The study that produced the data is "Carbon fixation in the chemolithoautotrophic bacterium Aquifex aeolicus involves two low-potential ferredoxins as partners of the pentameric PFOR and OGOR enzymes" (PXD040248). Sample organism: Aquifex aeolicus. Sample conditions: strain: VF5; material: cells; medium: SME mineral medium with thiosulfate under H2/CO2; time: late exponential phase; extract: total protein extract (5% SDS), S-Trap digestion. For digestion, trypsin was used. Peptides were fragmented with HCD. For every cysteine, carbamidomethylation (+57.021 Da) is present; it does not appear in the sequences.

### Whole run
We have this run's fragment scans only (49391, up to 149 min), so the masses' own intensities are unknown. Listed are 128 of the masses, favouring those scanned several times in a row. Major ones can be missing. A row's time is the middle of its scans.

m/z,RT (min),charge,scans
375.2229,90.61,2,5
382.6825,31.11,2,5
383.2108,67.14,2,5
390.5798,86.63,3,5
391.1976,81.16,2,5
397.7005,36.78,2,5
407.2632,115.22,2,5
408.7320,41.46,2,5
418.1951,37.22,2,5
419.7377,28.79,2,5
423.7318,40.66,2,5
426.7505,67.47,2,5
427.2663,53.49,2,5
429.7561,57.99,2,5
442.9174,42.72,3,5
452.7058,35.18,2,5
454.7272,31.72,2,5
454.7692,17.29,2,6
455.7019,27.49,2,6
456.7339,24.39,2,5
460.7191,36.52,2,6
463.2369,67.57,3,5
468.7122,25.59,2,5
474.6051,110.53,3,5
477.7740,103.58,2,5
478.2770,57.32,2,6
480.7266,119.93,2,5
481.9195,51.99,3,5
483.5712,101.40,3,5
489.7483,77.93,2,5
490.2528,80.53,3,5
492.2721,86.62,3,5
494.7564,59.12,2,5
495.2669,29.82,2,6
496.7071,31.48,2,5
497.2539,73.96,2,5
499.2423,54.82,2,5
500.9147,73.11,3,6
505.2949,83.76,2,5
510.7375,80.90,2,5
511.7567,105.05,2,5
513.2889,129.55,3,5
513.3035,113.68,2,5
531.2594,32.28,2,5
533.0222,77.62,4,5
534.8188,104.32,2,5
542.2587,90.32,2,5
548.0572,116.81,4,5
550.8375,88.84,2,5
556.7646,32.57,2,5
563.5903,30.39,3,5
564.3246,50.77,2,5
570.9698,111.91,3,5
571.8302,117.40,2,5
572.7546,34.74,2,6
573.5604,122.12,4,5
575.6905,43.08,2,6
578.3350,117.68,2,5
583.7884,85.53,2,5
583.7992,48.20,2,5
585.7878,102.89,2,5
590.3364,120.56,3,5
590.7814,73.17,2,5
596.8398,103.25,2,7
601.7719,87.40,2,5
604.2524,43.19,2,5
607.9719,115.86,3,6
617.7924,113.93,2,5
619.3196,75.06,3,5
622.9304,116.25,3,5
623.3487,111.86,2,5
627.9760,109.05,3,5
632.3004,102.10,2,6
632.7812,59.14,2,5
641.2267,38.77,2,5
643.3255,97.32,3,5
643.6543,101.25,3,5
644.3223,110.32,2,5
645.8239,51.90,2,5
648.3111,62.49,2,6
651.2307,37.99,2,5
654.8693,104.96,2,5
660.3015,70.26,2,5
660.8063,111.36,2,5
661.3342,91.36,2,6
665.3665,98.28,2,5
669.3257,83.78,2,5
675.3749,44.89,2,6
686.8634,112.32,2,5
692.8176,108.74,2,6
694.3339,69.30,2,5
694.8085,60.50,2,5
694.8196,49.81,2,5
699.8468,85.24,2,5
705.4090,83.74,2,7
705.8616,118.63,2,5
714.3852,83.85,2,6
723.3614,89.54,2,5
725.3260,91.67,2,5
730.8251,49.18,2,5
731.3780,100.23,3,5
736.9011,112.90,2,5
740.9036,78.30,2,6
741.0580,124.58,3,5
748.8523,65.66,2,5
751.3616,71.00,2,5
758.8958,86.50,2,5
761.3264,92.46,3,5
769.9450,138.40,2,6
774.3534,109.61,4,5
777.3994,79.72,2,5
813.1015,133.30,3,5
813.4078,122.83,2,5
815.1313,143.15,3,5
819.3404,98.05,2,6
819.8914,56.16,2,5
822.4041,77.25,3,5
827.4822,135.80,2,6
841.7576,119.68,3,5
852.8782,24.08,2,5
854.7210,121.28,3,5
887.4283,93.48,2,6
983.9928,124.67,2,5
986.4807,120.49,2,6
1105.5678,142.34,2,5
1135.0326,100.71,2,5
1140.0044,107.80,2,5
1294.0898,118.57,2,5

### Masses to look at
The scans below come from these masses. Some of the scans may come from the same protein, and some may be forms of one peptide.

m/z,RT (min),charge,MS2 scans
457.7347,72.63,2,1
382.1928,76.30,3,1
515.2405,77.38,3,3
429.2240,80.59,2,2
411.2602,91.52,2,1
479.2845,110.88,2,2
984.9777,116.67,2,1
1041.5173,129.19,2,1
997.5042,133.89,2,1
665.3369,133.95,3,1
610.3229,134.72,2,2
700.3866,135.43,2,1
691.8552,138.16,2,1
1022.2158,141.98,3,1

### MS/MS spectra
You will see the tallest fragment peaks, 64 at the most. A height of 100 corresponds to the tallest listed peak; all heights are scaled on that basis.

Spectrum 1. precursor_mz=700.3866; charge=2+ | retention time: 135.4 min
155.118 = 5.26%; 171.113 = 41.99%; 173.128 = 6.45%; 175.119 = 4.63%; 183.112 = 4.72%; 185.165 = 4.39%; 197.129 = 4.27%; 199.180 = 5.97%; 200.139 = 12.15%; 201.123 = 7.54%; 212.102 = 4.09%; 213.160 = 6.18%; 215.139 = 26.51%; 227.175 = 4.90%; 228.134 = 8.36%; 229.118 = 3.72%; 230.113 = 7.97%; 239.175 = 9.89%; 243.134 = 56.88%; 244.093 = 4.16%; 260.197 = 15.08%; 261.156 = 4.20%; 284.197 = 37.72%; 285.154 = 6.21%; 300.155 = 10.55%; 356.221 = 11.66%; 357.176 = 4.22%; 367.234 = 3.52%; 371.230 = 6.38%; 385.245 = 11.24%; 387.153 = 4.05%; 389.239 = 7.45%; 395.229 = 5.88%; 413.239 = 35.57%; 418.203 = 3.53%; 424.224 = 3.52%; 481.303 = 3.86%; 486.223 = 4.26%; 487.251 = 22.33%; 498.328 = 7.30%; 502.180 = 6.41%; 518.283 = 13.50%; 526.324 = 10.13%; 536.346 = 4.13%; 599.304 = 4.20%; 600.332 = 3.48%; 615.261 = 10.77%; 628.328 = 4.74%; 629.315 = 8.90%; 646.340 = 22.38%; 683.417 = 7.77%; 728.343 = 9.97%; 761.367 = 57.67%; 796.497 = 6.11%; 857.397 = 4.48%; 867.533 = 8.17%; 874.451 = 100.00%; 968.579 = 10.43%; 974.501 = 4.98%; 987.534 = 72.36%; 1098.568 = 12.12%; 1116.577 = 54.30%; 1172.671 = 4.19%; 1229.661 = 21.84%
Candidate: GILEILDQEELK [0.99]
Annotated peaks: y7 (874.45) | y8 (987.53) | y6 (761.37) | int LE (243.13) | y9 (1116.58) | b2 (171.11) | b3 (284.20) | b4 (413.24) | int LE-CO (215.14) | y5 (646.34) | y10 (1229.66) | y2 (260.20) | y4 (518.28) | y9-H2O (1098.57) | int ILE (356.22) | a4 (385.25) | b5 (526.32) | y5-NH3 (629.32) | int LD-CO (201.12) | y3 (389.24) | a5 (498.33) | int DQEE (502.18) | y3-H2O (371.23) | int IL-CO (199.18) | b4-H2O (395.23) | int IL (227.18) | y5-H2O (628.33) | int LDQE (486.22) | int LDQ (357.18) | int DQ (244.09) | int QEE (387.15) | int LD (229.12)

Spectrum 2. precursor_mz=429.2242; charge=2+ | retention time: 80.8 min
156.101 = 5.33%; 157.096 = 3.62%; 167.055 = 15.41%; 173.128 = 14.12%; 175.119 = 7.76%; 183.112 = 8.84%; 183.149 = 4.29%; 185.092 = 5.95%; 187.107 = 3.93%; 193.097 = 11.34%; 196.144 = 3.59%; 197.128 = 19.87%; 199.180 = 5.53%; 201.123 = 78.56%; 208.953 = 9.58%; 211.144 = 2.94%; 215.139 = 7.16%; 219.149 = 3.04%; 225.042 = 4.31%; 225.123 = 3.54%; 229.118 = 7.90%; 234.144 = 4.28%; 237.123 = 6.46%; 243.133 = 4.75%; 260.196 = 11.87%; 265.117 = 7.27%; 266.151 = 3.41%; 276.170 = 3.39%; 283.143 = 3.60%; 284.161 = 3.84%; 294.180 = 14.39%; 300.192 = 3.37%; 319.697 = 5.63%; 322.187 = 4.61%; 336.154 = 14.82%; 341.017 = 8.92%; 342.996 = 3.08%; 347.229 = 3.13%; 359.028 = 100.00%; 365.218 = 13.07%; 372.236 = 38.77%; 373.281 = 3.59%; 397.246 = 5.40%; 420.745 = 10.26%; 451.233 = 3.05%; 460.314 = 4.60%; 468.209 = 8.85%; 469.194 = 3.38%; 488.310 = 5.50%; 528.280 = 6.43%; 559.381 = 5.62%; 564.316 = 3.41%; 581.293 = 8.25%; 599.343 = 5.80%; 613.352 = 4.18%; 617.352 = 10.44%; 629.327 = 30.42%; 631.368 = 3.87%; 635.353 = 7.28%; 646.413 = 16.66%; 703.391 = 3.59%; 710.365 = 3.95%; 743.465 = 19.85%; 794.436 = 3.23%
Candidate: DITYAFK [0.65]
Annotated peaks: a2 (201.12) | y5 (629.33) | int TYA (336.15) | y2 (294.18) | y3 (365.22) | b2 (229.12) | y4 (528.28) | y2-H2O (276.17)

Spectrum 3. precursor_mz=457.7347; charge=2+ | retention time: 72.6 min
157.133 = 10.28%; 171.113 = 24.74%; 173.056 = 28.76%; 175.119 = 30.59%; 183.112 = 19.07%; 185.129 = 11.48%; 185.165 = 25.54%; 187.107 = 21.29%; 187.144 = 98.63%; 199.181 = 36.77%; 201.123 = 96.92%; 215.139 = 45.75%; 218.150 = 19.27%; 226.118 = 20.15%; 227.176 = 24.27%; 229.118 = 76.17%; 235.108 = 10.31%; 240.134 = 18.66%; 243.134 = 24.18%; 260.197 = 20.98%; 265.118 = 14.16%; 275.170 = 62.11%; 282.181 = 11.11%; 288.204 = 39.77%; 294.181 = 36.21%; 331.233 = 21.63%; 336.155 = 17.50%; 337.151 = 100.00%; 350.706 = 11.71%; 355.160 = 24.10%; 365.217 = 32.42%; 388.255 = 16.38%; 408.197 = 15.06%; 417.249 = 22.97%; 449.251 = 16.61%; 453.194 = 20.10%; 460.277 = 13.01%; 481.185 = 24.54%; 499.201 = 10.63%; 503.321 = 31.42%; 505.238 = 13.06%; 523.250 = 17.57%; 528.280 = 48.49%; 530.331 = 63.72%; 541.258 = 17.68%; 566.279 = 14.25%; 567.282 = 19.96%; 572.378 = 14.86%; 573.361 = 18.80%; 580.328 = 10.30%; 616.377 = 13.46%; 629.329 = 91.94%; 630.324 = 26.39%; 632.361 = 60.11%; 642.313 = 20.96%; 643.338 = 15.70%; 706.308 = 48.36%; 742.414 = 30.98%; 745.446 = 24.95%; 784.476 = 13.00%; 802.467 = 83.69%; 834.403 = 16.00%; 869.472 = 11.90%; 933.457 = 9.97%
Candidate: GDITYAFK [0.85]
Annotated peaks: y5 (629.33) | y4 (528.28) | y2 (294.18) | y3 (365.22) | y6 (742.41) | b2 (173.06)

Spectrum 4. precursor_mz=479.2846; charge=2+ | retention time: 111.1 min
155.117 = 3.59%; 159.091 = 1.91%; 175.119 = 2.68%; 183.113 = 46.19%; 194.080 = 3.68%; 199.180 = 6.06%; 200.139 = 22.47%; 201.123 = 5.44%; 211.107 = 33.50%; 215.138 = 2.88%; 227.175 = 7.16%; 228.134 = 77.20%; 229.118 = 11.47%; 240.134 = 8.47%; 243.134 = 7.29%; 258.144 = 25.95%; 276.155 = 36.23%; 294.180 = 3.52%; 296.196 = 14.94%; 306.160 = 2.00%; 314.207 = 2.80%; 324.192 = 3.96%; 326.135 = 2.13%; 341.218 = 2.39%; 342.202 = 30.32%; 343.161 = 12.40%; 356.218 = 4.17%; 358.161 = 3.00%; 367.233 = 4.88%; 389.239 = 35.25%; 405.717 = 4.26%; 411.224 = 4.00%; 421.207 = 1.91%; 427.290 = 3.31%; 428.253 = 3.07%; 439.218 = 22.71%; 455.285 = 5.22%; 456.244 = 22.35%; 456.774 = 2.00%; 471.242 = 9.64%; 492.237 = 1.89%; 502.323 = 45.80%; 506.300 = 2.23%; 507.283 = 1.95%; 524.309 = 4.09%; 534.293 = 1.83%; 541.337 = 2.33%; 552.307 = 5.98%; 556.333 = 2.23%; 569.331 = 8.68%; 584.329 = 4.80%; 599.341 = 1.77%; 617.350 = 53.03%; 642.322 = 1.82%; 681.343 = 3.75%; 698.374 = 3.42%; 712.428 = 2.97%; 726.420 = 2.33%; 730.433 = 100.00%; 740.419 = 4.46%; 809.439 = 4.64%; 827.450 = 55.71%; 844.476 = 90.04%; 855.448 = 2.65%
Candidate: LNLDLLEK [0.99]
Annotated peaks: y6 (730.43) | y7 (844.48) | b2 (228.13) | y7-NH3 (827.45) | y5 (617.35) | y4 (502.32) | y2 (276.16) | y3 (389.24) | b2-NH3 (211.11) | int LDL (342.20) | y2-H2O (258.14) | b4-NH3 (439.22) | a2 (200.14) | b4 (456.24) | int NLD (343.16) | int LD (229.12) | int DLLE (471.24) | b5 (569.33) | int LE (243.13) | int LL (227.18) | int LL-CO (199.18) | b5-NH3 (552.31) | int LD-CO (201.12) | int LDLL (455.29) | int LLE (356.22) | b3-NH3 (324.19) | a4 (428.25) | y6-H2O (712.43) | int LE-CO (215.14) | b3 (341.22) | a5 (541.34) | y5-H2O (599.34)

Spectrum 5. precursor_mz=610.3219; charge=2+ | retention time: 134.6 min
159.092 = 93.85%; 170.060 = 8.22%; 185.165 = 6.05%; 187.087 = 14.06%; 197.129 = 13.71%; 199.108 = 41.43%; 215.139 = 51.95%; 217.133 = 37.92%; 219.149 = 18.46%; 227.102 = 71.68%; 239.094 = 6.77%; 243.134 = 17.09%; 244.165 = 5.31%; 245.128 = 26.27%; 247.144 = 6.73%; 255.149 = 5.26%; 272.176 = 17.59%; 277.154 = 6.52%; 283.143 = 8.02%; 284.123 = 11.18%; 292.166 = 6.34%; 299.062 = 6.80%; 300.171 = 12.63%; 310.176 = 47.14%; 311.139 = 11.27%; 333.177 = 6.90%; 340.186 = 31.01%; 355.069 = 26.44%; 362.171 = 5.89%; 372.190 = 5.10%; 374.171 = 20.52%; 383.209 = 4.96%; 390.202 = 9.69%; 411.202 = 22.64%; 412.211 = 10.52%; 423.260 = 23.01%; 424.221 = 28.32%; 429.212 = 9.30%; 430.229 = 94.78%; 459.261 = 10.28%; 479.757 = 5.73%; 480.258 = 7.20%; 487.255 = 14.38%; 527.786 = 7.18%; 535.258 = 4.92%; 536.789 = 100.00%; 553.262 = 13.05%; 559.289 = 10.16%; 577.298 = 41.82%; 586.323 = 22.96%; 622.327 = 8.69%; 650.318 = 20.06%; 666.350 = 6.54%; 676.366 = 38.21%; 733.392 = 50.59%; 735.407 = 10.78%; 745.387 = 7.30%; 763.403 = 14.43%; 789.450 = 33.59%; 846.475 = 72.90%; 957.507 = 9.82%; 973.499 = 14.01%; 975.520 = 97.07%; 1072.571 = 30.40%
Candidate: FPEIFYLYK [0.99]
Annotated peaks: y8++ (536.79) | y7 (975.52) | y6 (846.48) | y5 (733.39) | y2 (310.18) | a2 (217.13) | int PEI (340.19) | y8 (1072.57) | int IFY (424.22) | b2 (245.13) | y3 (423.26) | y4 (586.32) | b3 (374.17) | int PEIFY (650.32) | int PEIFYL (763.40) | b4 (487.26) | int EIFY (553.26) | a4 (459.26) | y7-H2O (957.51) | int EIF (390.20) | y8-H2O++ (527.79) | y2-H2O (292.17) | int EIF-H2O (372.19)

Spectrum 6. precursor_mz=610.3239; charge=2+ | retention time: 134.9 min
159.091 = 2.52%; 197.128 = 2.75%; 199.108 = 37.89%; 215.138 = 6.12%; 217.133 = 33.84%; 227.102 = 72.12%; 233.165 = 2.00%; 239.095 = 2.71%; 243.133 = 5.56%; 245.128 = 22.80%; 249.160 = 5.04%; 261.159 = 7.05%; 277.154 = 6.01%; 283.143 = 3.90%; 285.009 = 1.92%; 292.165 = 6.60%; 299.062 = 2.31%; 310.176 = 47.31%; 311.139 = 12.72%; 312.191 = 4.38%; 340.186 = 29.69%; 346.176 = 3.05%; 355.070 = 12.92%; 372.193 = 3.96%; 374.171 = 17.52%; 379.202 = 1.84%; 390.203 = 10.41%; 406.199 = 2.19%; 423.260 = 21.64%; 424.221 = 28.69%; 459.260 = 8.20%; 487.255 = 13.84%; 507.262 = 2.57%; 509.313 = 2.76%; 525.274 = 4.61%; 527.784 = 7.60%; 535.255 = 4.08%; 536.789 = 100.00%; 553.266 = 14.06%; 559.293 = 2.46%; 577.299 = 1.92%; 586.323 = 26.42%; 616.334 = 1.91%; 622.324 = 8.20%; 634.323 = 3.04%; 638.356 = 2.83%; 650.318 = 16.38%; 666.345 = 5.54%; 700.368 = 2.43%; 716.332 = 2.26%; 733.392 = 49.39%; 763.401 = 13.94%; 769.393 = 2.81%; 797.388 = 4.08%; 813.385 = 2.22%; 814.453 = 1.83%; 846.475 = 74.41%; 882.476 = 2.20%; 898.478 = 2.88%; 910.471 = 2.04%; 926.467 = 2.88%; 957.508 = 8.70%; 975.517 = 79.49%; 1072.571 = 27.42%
Same precursor as scan 5 and at about the same time. Shared peaks include that scan's y2, y3, y4, y5, y6, y7, y8 and y8++.
Candidate: FPEIFYLYK [0.99]
Annotated peaks: y8++ (536.79) | y7 (975.52) | y6 (846.48) | int PE (227.10) | y5 (733.39) | y2 (310.18) | int PE-CO (199.11) | a2 (217.13) | int PEI (340.19) | int IFY (424.22) | y8 (1072.57) | y4 (586.32) | b2 (245.13) | y3 (423.26) | b3 (374.17) | int PEIFY (650.32) | int EIFY (553.27) | int PEIFYL (763.40) | b4 (487.26) | int FY (311.14) | int EIF (390.20) | y7-H2O (957.51) | a4 (459.26) | y8-H2O++ (527.78) | int IF (261.16) | y2-H2O (292.17) | int EI-CO (215.14) | int YL (277.15) | int EI (243.13) | int YL-CO (249.16) | b6 (797.39) | int EIF-H2O (372.19) | int FY-CO (283.14) | a3 (346.18) | b5 (634.32) | a6 (769.39) | a7 (882.48) | b7 (910.47) | int IF-CO (233.17)

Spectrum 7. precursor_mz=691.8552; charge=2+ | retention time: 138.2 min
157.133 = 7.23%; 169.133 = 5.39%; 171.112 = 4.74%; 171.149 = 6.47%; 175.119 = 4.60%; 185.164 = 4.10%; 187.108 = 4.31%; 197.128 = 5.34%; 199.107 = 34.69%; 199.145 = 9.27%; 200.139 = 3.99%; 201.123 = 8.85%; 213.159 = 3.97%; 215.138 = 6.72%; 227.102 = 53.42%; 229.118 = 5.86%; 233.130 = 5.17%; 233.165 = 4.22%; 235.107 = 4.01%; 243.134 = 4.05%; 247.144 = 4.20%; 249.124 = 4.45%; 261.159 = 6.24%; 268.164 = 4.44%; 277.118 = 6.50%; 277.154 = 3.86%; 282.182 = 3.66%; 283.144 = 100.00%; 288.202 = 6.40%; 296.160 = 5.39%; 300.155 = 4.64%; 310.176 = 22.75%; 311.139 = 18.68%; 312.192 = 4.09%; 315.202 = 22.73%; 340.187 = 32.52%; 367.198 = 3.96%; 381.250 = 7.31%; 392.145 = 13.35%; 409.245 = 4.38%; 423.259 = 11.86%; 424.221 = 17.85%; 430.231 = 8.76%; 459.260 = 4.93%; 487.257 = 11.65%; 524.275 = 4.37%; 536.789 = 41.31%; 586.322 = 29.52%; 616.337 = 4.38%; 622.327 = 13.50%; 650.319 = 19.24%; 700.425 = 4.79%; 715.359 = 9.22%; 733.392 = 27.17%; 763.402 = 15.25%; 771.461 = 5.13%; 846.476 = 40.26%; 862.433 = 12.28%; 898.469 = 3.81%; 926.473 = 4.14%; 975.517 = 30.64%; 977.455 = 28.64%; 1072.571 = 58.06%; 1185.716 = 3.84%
Against scan 6, the neutral mass is about 163.06 Da heavier. The peaks in common include scan 6's y2, y3, y4, y5, y6, y7, y8 and y8++. Moved by the same mass: scan 6's b4 to 650.32 (b5 here).
Candidate: YFPEIFYLYK [0.99]
Annotated peaks: a2 (283.14) | y8 (1072.57) | int PE (227.10) | y8++ (536.79) | y6 (846.48) | int PE-CO (199.11) | int PEI (340.19) | y7 (975.52) | y4 (586.32) | y5 (733.39) | y2 (310.18) | b5 (650.32) | b2 (311.14) | int IFY (424.22) | int PEIFYL (763.40) | a5 (622.33) | y3 (423.26) | int FPEI (487.26) | int EI-CO (215.14) | int IF (261.16) | int IF-CO (233.17) | int EI (243.13) | y5++ (367.20) | int YL (277.15)

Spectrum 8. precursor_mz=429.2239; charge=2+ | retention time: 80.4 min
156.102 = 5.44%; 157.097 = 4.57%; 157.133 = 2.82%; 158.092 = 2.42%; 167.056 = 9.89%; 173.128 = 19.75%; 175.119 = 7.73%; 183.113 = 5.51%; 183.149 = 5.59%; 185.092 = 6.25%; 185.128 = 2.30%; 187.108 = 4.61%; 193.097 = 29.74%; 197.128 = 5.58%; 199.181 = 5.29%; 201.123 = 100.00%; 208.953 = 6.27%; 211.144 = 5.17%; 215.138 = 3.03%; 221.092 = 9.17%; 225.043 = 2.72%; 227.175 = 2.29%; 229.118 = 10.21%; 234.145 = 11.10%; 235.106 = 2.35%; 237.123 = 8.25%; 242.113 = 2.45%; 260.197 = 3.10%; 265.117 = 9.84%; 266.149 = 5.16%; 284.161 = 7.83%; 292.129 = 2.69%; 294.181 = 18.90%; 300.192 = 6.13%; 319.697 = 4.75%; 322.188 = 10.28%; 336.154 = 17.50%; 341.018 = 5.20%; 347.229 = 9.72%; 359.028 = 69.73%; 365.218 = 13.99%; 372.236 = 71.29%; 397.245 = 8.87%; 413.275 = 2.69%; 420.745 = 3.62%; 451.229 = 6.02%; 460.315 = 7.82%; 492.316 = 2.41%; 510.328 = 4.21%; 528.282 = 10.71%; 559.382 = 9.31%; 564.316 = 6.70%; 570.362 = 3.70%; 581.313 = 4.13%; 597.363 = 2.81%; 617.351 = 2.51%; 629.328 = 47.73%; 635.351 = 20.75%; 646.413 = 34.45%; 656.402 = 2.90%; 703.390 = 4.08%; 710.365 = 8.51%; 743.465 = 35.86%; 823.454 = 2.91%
Relative to scan 3, the neutral mass is about 57.02 Da lighter. The peaks in common include scan 3's y2, y3, y4 and y5.
Candidate: DITYAFK [0.90]
Annotated peaks: a2 (201.12) | y5 (629.33) | y2 (294.18) | int TYA (336.15) | y3 (365.22) | y4 (528.28) | b2 (229.12)

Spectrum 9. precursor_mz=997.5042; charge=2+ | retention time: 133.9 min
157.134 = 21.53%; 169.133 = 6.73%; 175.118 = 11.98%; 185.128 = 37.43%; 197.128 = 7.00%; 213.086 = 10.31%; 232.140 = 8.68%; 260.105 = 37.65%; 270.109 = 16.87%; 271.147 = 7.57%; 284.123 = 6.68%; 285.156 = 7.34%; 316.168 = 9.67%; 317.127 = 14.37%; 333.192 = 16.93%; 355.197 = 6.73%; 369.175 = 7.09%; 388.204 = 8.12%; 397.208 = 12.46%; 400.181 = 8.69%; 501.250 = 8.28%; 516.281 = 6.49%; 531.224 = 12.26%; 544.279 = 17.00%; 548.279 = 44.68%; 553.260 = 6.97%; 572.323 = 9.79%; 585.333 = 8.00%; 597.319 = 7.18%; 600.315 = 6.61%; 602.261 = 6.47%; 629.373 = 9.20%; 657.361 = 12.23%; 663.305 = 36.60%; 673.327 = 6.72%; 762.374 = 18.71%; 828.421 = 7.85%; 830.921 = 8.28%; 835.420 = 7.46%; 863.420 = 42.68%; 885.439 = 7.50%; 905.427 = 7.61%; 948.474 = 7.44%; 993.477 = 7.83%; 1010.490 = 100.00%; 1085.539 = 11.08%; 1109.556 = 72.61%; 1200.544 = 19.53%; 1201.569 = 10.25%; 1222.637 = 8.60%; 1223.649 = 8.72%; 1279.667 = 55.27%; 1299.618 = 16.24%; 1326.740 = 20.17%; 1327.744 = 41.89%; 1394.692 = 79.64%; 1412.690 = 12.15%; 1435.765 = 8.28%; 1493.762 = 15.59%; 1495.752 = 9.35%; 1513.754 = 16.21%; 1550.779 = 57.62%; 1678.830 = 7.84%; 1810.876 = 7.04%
Candidate: AIMQGVDGLVFTVDSQTGR [0.99]
Annotated peaks: y9 (1010.49) | y13 (1394.69) | y10 (1109.56) | y15 (1550.78) | y12 (1279.67) | y5 (548.28) | y8 (863.42) | int MQ (260.11) | b2 (185.13) | y6 (663.31) | a2 (157.13) | y7 (762.37) | y3 (333.19) | y14 (1493.76) | int MQG (317.13) | y1 (175.12) | a6 (572.32) | b3 (316.17) | y11 isotope (1223.65) | int QGVD (400.18) | y2 (232.14) | y11 (1222.64) | y16-H2O++ (830.92) | b5 (501.25) | y16 (1678.83) | b9 (885.44) | int QGV (285.16) | b6 (600.32)

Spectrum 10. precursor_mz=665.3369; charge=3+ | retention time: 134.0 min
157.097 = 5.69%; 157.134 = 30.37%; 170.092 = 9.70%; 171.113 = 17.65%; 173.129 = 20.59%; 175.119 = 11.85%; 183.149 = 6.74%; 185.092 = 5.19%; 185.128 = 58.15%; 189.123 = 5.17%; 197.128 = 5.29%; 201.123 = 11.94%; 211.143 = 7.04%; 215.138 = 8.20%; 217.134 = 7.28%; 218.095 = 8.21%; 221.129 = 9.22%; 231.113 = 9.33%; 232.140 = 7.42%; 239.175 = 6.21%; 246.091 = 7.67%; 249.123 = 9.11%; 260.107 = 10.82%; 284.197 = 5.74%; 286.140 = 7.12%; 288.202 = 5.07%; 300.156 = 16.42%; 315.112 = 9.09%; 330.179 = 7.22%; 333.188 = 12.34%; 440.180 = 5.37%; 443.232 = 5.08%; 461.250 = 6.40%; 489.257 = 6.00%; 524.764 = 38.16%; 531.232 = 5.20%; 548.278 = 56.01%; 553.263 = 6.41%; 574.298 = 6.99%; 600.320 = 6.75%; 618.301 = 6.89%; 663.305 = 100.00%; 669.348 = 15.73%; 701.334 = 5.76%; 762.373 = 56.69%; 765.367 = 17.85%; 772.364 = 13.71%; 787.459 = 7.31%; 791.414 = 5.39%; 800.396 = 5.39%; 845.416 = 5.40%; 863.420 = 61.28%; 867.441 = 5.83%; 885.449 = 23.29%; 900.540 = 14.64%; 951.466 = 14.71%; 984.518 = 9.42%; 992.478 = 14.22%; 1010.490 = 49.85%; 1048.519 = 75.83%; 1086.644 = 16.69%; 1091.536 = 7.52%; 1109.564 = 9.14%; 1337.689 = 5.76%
The same neutral mass as scan 9, at another charge and at about the same time. Recurring here: that scan's y2, y3, y5, y6, y7, y8, y9 and y10.
Candidate: AIMQGVDGLVFTVDSQTGR [0.99]
Annotated peaks: y6 (663.31) | y8 (863.42) | b2 (185.13) | y7 (762.37) | y5 (548.28) | y9 (1010.49) | a2 (157.13) | b9 (885.45) | int TV-CO (173.13) | int GL (171.11) | y9-H2O (992.48) | b8 (772.36) | y3 (333.19) | int TV (201.12) | y1 (175.12) | int MQ (260.11) | b10 (984.52) | int FT-H2O (231.11) | int FT-CO (221.13) | y10 (1109.56) | int FT (249.12) | y2 (232.14) | int DGL (286.14) | b6 (600.32) | y4 (461.25) | b9-H2O (867.44) | int GV (157.10) | y8-H2O (845.42) | y4-H2O (443.23)

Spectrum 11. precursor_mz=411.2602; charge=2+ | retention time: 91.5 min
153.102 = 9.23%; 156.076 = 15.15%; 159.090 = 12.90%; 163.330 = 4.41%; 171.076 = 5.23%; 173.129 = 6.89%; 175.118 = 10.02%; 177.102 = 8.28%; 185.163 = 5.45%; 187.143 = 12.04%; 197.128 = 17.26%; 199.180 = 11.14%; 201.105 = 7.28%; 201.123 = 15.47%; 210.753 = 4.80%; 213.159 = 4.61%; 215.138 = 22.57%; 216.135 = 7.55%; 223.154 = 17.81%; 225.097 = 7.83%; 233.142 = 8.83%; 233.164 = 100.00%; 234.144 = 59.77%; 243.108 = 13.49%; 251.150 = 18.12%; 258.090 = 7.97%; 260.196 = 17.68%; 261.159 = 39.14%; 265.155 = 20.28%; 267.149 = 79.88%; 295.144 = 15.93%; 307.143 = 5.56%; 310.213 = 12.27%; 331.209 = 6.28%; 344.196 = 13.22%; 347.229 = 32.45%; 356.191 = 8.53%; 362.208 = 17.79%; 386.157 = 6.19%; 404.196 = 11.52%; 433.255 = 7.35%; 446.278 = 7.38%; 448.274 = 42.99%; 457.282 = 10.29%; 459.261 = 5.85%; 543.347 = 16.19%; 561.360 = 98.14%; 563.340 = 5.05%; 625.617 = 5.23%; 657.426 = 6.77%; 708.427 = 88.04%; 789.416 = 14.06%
Candidate: IFLTLSK [0.99]
Annotated peaks: a2 (233.16) | y5 (561.36) | y6 (708.43) | y2 (234.14) | y4 (448.27) | b2 (261.16) | y3 (347.23) | int LT (215.14) | int FLT (362.21) | int LT-H2O (197.13) | y5-H2O (543.35) | int LS (201.12) | int FLT-H2O (344.20) | int LT-CO (187.14) | b4-H2O (457.28) | y2-H2O (216.14) | int LS-CO (173.13)

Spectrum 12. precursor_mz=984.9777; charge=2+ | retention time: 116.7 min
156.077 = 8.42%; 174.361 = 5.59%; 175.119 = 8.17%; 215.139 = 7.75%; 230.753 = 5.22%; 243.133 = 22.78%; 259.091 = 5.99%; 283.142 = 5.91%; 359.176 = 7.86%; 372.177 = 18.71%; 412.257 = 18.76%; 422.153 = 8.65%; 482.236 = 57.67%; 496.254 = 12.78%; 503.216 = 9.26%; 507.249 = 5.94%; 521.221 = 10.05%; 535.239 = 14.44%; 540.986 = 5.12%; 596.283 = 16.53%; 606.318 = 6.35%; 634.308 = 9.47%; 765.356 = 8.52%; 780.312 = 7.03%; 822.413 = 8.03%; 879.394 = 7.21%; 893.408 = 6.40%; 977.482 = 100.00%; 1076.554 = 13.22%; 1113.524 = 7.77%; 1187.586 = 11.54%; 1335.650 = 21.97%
Candidate: IEEYVMQVPANVNPGTAH [0.99]
Annotated peaks: y10 (977.48) | y5 (482.24) | b2 (243.13) | y13 (1335.65) | b3 (372.18) | y6 (596.28) | b4 (535.24) | y11 (1076.55) | int PANVN (496.25) | y12-NH3 (1187.59) | int EEYV (521.22) | b5 (634.31) | int EEY (422.15) | b6 (765.36) | y1 (156.08) | int VMQ (359.18) | a2 (215.14) | b7 (893.41) | a5 (606.32) | int EE (259.09) | int PAN (283.14)

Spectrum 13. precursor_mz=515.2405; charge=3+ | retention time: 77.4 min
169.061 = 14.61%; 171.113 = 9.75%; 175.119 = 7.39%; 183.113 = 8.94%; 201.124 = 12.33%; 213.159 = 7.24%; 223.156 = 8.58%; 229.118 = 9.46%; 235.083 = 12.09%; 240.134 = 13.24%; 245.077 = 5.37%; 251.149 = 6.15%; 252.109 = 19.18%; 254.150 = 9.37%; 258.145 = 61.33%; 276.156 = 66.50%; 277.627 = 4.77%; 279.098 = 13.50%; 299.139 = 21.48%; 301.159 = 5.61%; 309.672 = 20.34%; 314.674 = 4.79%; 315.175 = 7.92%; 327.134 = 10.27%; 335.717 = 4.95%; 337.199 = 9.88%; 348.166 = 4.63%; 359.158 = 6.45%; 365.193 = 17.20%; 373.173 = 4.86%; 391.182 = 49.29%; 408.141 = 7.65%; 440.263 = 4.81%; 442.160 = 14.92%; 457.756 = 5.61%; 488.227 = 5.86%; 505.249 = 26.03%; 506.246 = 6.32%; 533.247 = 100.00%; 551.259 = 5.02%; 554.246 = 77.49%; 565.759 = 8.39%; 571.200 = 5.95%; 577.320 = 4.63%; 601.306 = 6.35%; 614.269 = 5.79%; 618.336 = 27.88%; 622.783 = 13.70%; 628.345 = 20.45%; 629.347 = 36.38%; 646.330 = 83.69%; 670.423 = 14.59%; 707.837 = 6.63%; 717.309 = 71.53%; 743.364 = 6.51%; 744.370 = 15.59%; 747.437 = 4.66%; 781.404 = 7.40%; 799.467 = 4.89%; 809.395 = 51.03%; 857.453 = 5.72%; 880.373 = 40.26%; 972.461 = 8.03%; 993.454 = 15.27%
Candidate: EGLNHIYYYDEK [0.99]
Annotated peaks: b5-H2O (533.25) | b6-H2O (646.33) | y4 (554.25) | y5 (717.31) | y2 (276.16) | y2-H2O (258.15) | b7-H2O (809.40) | y3 (391.18) | y6 (880.37) | int YY-CO (299.14) | int NH (252.11) | int LNH (365.19) | y7 (993.45) | int YYD (442.16) | b2-H2O (169.06) | y9++ (622.78) | int YD (279.10) | int YY (327.13) | int GL (171.11) | int HI-CO (223.16) | y8++ (565.76) | b8-H2O (972.46) | int YDE (408.14) | y11++ (707.84) | y5++ (359.16) | int HI (251.15) | int YYDE (571.20) | y7-H2O++ (488.23) | y9-NH3++ (614.27) | int DE (245.08) | b5 (551.26) | y3-H2O (373.17) | y4++ (277.63)

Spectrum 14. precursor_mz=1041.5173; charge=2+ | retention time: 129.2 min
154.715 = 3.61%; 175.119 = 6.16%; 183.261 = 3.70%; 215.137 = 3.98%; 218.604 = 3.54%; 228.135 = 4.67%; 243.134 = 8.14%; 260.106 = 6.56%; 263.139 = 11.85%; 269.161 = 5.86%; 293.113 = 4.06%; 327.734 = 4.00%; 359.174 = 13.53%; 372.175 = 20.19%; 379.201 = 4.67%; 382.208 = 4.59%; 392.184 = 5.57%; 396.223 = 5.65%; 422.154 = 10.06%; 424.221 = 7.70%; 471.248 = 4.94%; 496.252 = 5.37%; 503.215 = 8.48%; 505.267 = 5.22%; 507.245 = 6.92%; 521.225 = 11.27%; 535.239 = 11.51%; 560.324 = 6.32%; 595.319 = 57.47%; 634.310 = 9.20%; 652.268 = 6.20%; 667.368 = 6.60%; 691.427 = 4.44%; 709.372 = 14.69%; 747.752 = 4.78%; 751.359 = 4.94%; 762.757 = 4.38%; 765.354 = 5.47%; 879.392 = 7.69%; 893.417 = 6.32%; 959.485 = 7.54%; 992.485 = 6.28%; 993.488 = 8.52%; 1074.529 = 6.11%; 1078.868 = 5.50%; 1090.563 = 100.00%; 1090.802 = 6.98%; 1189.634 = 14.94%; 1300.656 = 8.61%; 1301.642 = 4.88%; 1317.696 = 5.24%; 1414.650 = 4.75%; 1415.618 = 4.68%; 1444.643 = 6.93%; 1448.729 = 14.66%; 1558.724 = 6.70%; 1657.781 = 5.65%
Against scan 12, this peptide measures about 113.08 Da heavier. Shared peaks include that scan's b2, b3, b4, b5, b6 and b7. Shifted by that mass: that scan's y1 to 269.16 (y2 here), y5 to 595.32 (y6 here), y6 to 709.37 (y7 here), y10 to 1090.56 (y11 here), y11 to 1189.63 (y12 here).
Candidate: IEEYVMQVPANVNPGTAHL [0.99]
Annotated peaks: y11 (1090.56) | y6 (595.32) | b3 (372.18) | y12 (1189.63) | y7 (709.37) | y14 (1448.73) | int VMQ (359.17) | int YV (263.14) | b4 (535.24) | int EEYV (521.23) | int EEY (422.15) | b5 (634.31) | y13-NH3 (1300.66) | b2 (243.13) | a4 (507.25) | int MQ (260.11) | b7 (893.42) | b8 (992.49) | y2 (269.16) | int QVPA (396.22) | int EYV (392.18) | b6 (765.35) | int PANVN (496.25) | y13 (1317.70) | int QV (228.14) | int VPAN (382.21) | int EY (293.11) | a2 (215.14)

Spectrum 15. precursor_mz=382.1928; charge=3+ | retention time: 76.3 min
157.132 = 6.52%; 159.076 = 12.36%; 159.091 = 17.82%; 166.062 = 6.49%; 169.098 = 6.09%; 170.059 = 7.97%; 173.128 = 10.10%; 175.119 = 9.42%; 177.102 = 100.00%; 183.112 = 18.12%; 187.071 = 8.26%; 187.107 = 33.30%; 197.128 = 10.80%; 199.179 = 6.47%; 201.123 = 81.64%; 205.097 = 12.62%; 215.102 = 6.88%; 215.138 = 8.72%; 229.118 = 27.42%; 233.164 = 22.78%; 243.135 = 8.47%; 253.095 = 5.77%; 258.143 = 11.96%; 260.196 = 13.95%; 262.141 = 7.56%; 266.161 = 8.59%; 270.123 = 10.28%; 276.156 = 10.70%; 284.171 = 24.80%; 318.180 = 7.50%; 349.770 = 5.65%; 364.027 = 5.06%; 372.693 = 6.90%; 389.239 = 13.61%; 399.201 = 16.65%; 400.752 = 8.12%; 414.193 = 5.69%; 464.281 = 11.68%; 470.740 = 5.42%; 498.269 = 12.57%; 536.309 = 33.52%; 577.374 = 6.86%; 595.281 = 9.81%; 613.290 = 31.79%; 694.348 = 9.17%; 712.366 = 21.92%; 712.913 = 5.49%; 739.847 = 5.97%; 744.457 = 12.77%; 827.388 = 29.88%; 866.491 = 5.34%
Candidate: GFIDVDVN[Deamidated]HK [0.99]
Annotated peaks: a2 (177.10) | y5 (613.29) | y7 (827.39) | y2 (284.17) | y6 (712.37) | y3 (399.20) | b2 (205.10) | y4 (498.27) | y5-H2O (595.28) | y6-H2O (694.35) | y2-H2O (266.16) | b3 (318.18) | y7++ (414.19) | y8++ (470.74)

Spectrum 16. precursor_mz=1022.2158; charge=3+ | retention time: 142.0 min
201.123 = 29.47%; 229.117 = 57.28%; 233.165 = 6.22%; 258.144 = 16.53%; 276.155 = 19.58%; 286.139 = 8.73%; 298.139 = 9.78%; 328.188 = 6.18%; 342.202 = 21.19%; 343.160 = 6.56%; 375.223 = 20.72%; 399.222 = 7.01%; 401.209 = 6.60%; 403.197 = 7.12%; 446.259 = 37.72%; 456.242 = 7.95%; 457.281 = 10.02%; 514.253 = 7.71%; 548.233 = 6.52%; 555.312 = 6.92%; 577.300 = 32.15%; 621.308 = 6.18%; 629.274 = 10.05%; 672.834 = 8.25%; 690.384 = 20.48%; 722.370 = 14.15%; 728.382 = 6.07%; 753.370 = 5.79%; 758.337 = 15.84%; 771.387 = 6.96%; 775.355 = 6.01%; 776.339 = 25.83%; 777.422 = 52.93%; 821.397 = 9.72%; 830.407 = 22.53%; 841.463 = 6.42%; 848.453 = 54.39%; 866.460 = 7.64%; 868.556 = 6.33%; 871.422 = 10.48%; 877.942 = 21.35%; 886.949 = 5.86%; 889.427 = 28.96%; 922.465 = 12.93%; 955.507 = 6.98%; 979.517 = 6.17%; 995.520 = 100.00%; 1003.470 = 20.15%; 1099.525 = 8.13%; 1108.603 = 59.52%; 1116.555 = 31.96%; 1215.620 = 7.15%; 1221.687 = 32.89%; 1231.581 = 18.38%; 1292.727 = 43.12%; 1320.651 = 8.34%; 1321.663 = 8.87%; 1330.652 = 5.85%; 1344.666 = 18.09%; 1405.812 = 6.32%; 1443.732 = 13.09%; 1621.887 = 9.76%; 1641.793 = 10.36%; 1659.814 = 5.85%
Candidate: DLLGDDFINIDLVDTIALIFASLMAVEK [0.90]
Annotated peaks: y9 (995.52) | y10 (1108.60) | b2 (229.12) | y8 (848.45) | y7 (777.42) | y12 (1292.73) | y4 (446.26) | y11 (1221.69) | y5 (577.30) | b10 (1116.56) | a2 (201.12) | b8 (889.43) | b7 (776.34) | b3 (342.20) | y3 (375.22) | y6 (690.38) | b9 (1003.47) | y2 (276.16) | b11 (1231.58) | b12 (1344.67) | y2-H2O (258.14) | b7-H2O (758.34) | b13 (1443.73) | b8-H2O (871.42) | b15-H2O (1641.79) | b6 (629.27) | y15 (1621.89) | int LGD (286.14) | b10-NH3 (1099.53) | int INID (456.24) | b5 (514.25) | int ASLM (403.20) | b4 (399.22) | int NID (343.16) | y13 (1405.81) | int DLV (328.19) | b15 (1659.81)

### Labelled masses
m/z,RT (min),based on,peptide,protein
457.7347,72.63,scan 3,GDITYAFK,aq_545
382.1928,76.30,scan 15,GFIDVDVN[Deamidated]HK,aq_545
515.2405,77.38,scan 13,EGLNHIYYYDEK,aq_545
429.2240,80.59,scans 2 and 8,DITYAFK,aq_545
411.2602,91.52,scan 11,IFLTLSK,aq_545
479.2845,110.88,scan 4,LNLDLLEK,aq_545
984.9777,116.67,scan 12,IEEYVMQVPANVNPGTAH,htpX
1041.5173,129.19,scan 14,IEEYVMQVPANVNPGTAHL,htpX
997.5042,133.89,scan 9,AIMQGVDGLVFTVDSQTGR,mglA2
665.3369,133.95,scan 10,AIMQGVDGLVFTVDSQTGR,mglA2
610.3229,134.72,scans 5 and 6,FPEIFYLYK,aq_545
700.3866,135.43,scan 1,GILEILDQEELK,htpX
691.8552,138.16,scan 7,YFPEIFYLYK,aq_545
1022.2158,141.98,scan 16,DLLGDDFINIDLVDTIALIFASLMAVEK,aq_545

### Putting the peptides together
- Scans 1, 12 and 14: 3 peptides of Protease HtpX homolog (htpX, O67798). These scans cover residues 125-136 and 244-262 of its 302 residues.
- Scans 3, 4, 5, 6, 7, 8, 11, 13, 15 and 16: 9 peptides of Uncharacterized protein aq_545 (aq_545, O66822). These scans cover residues 240-251, 253-260, 262-289, 301-310, 317-333 and 360-367 of its 399 residues. Scan 2 may belong here too.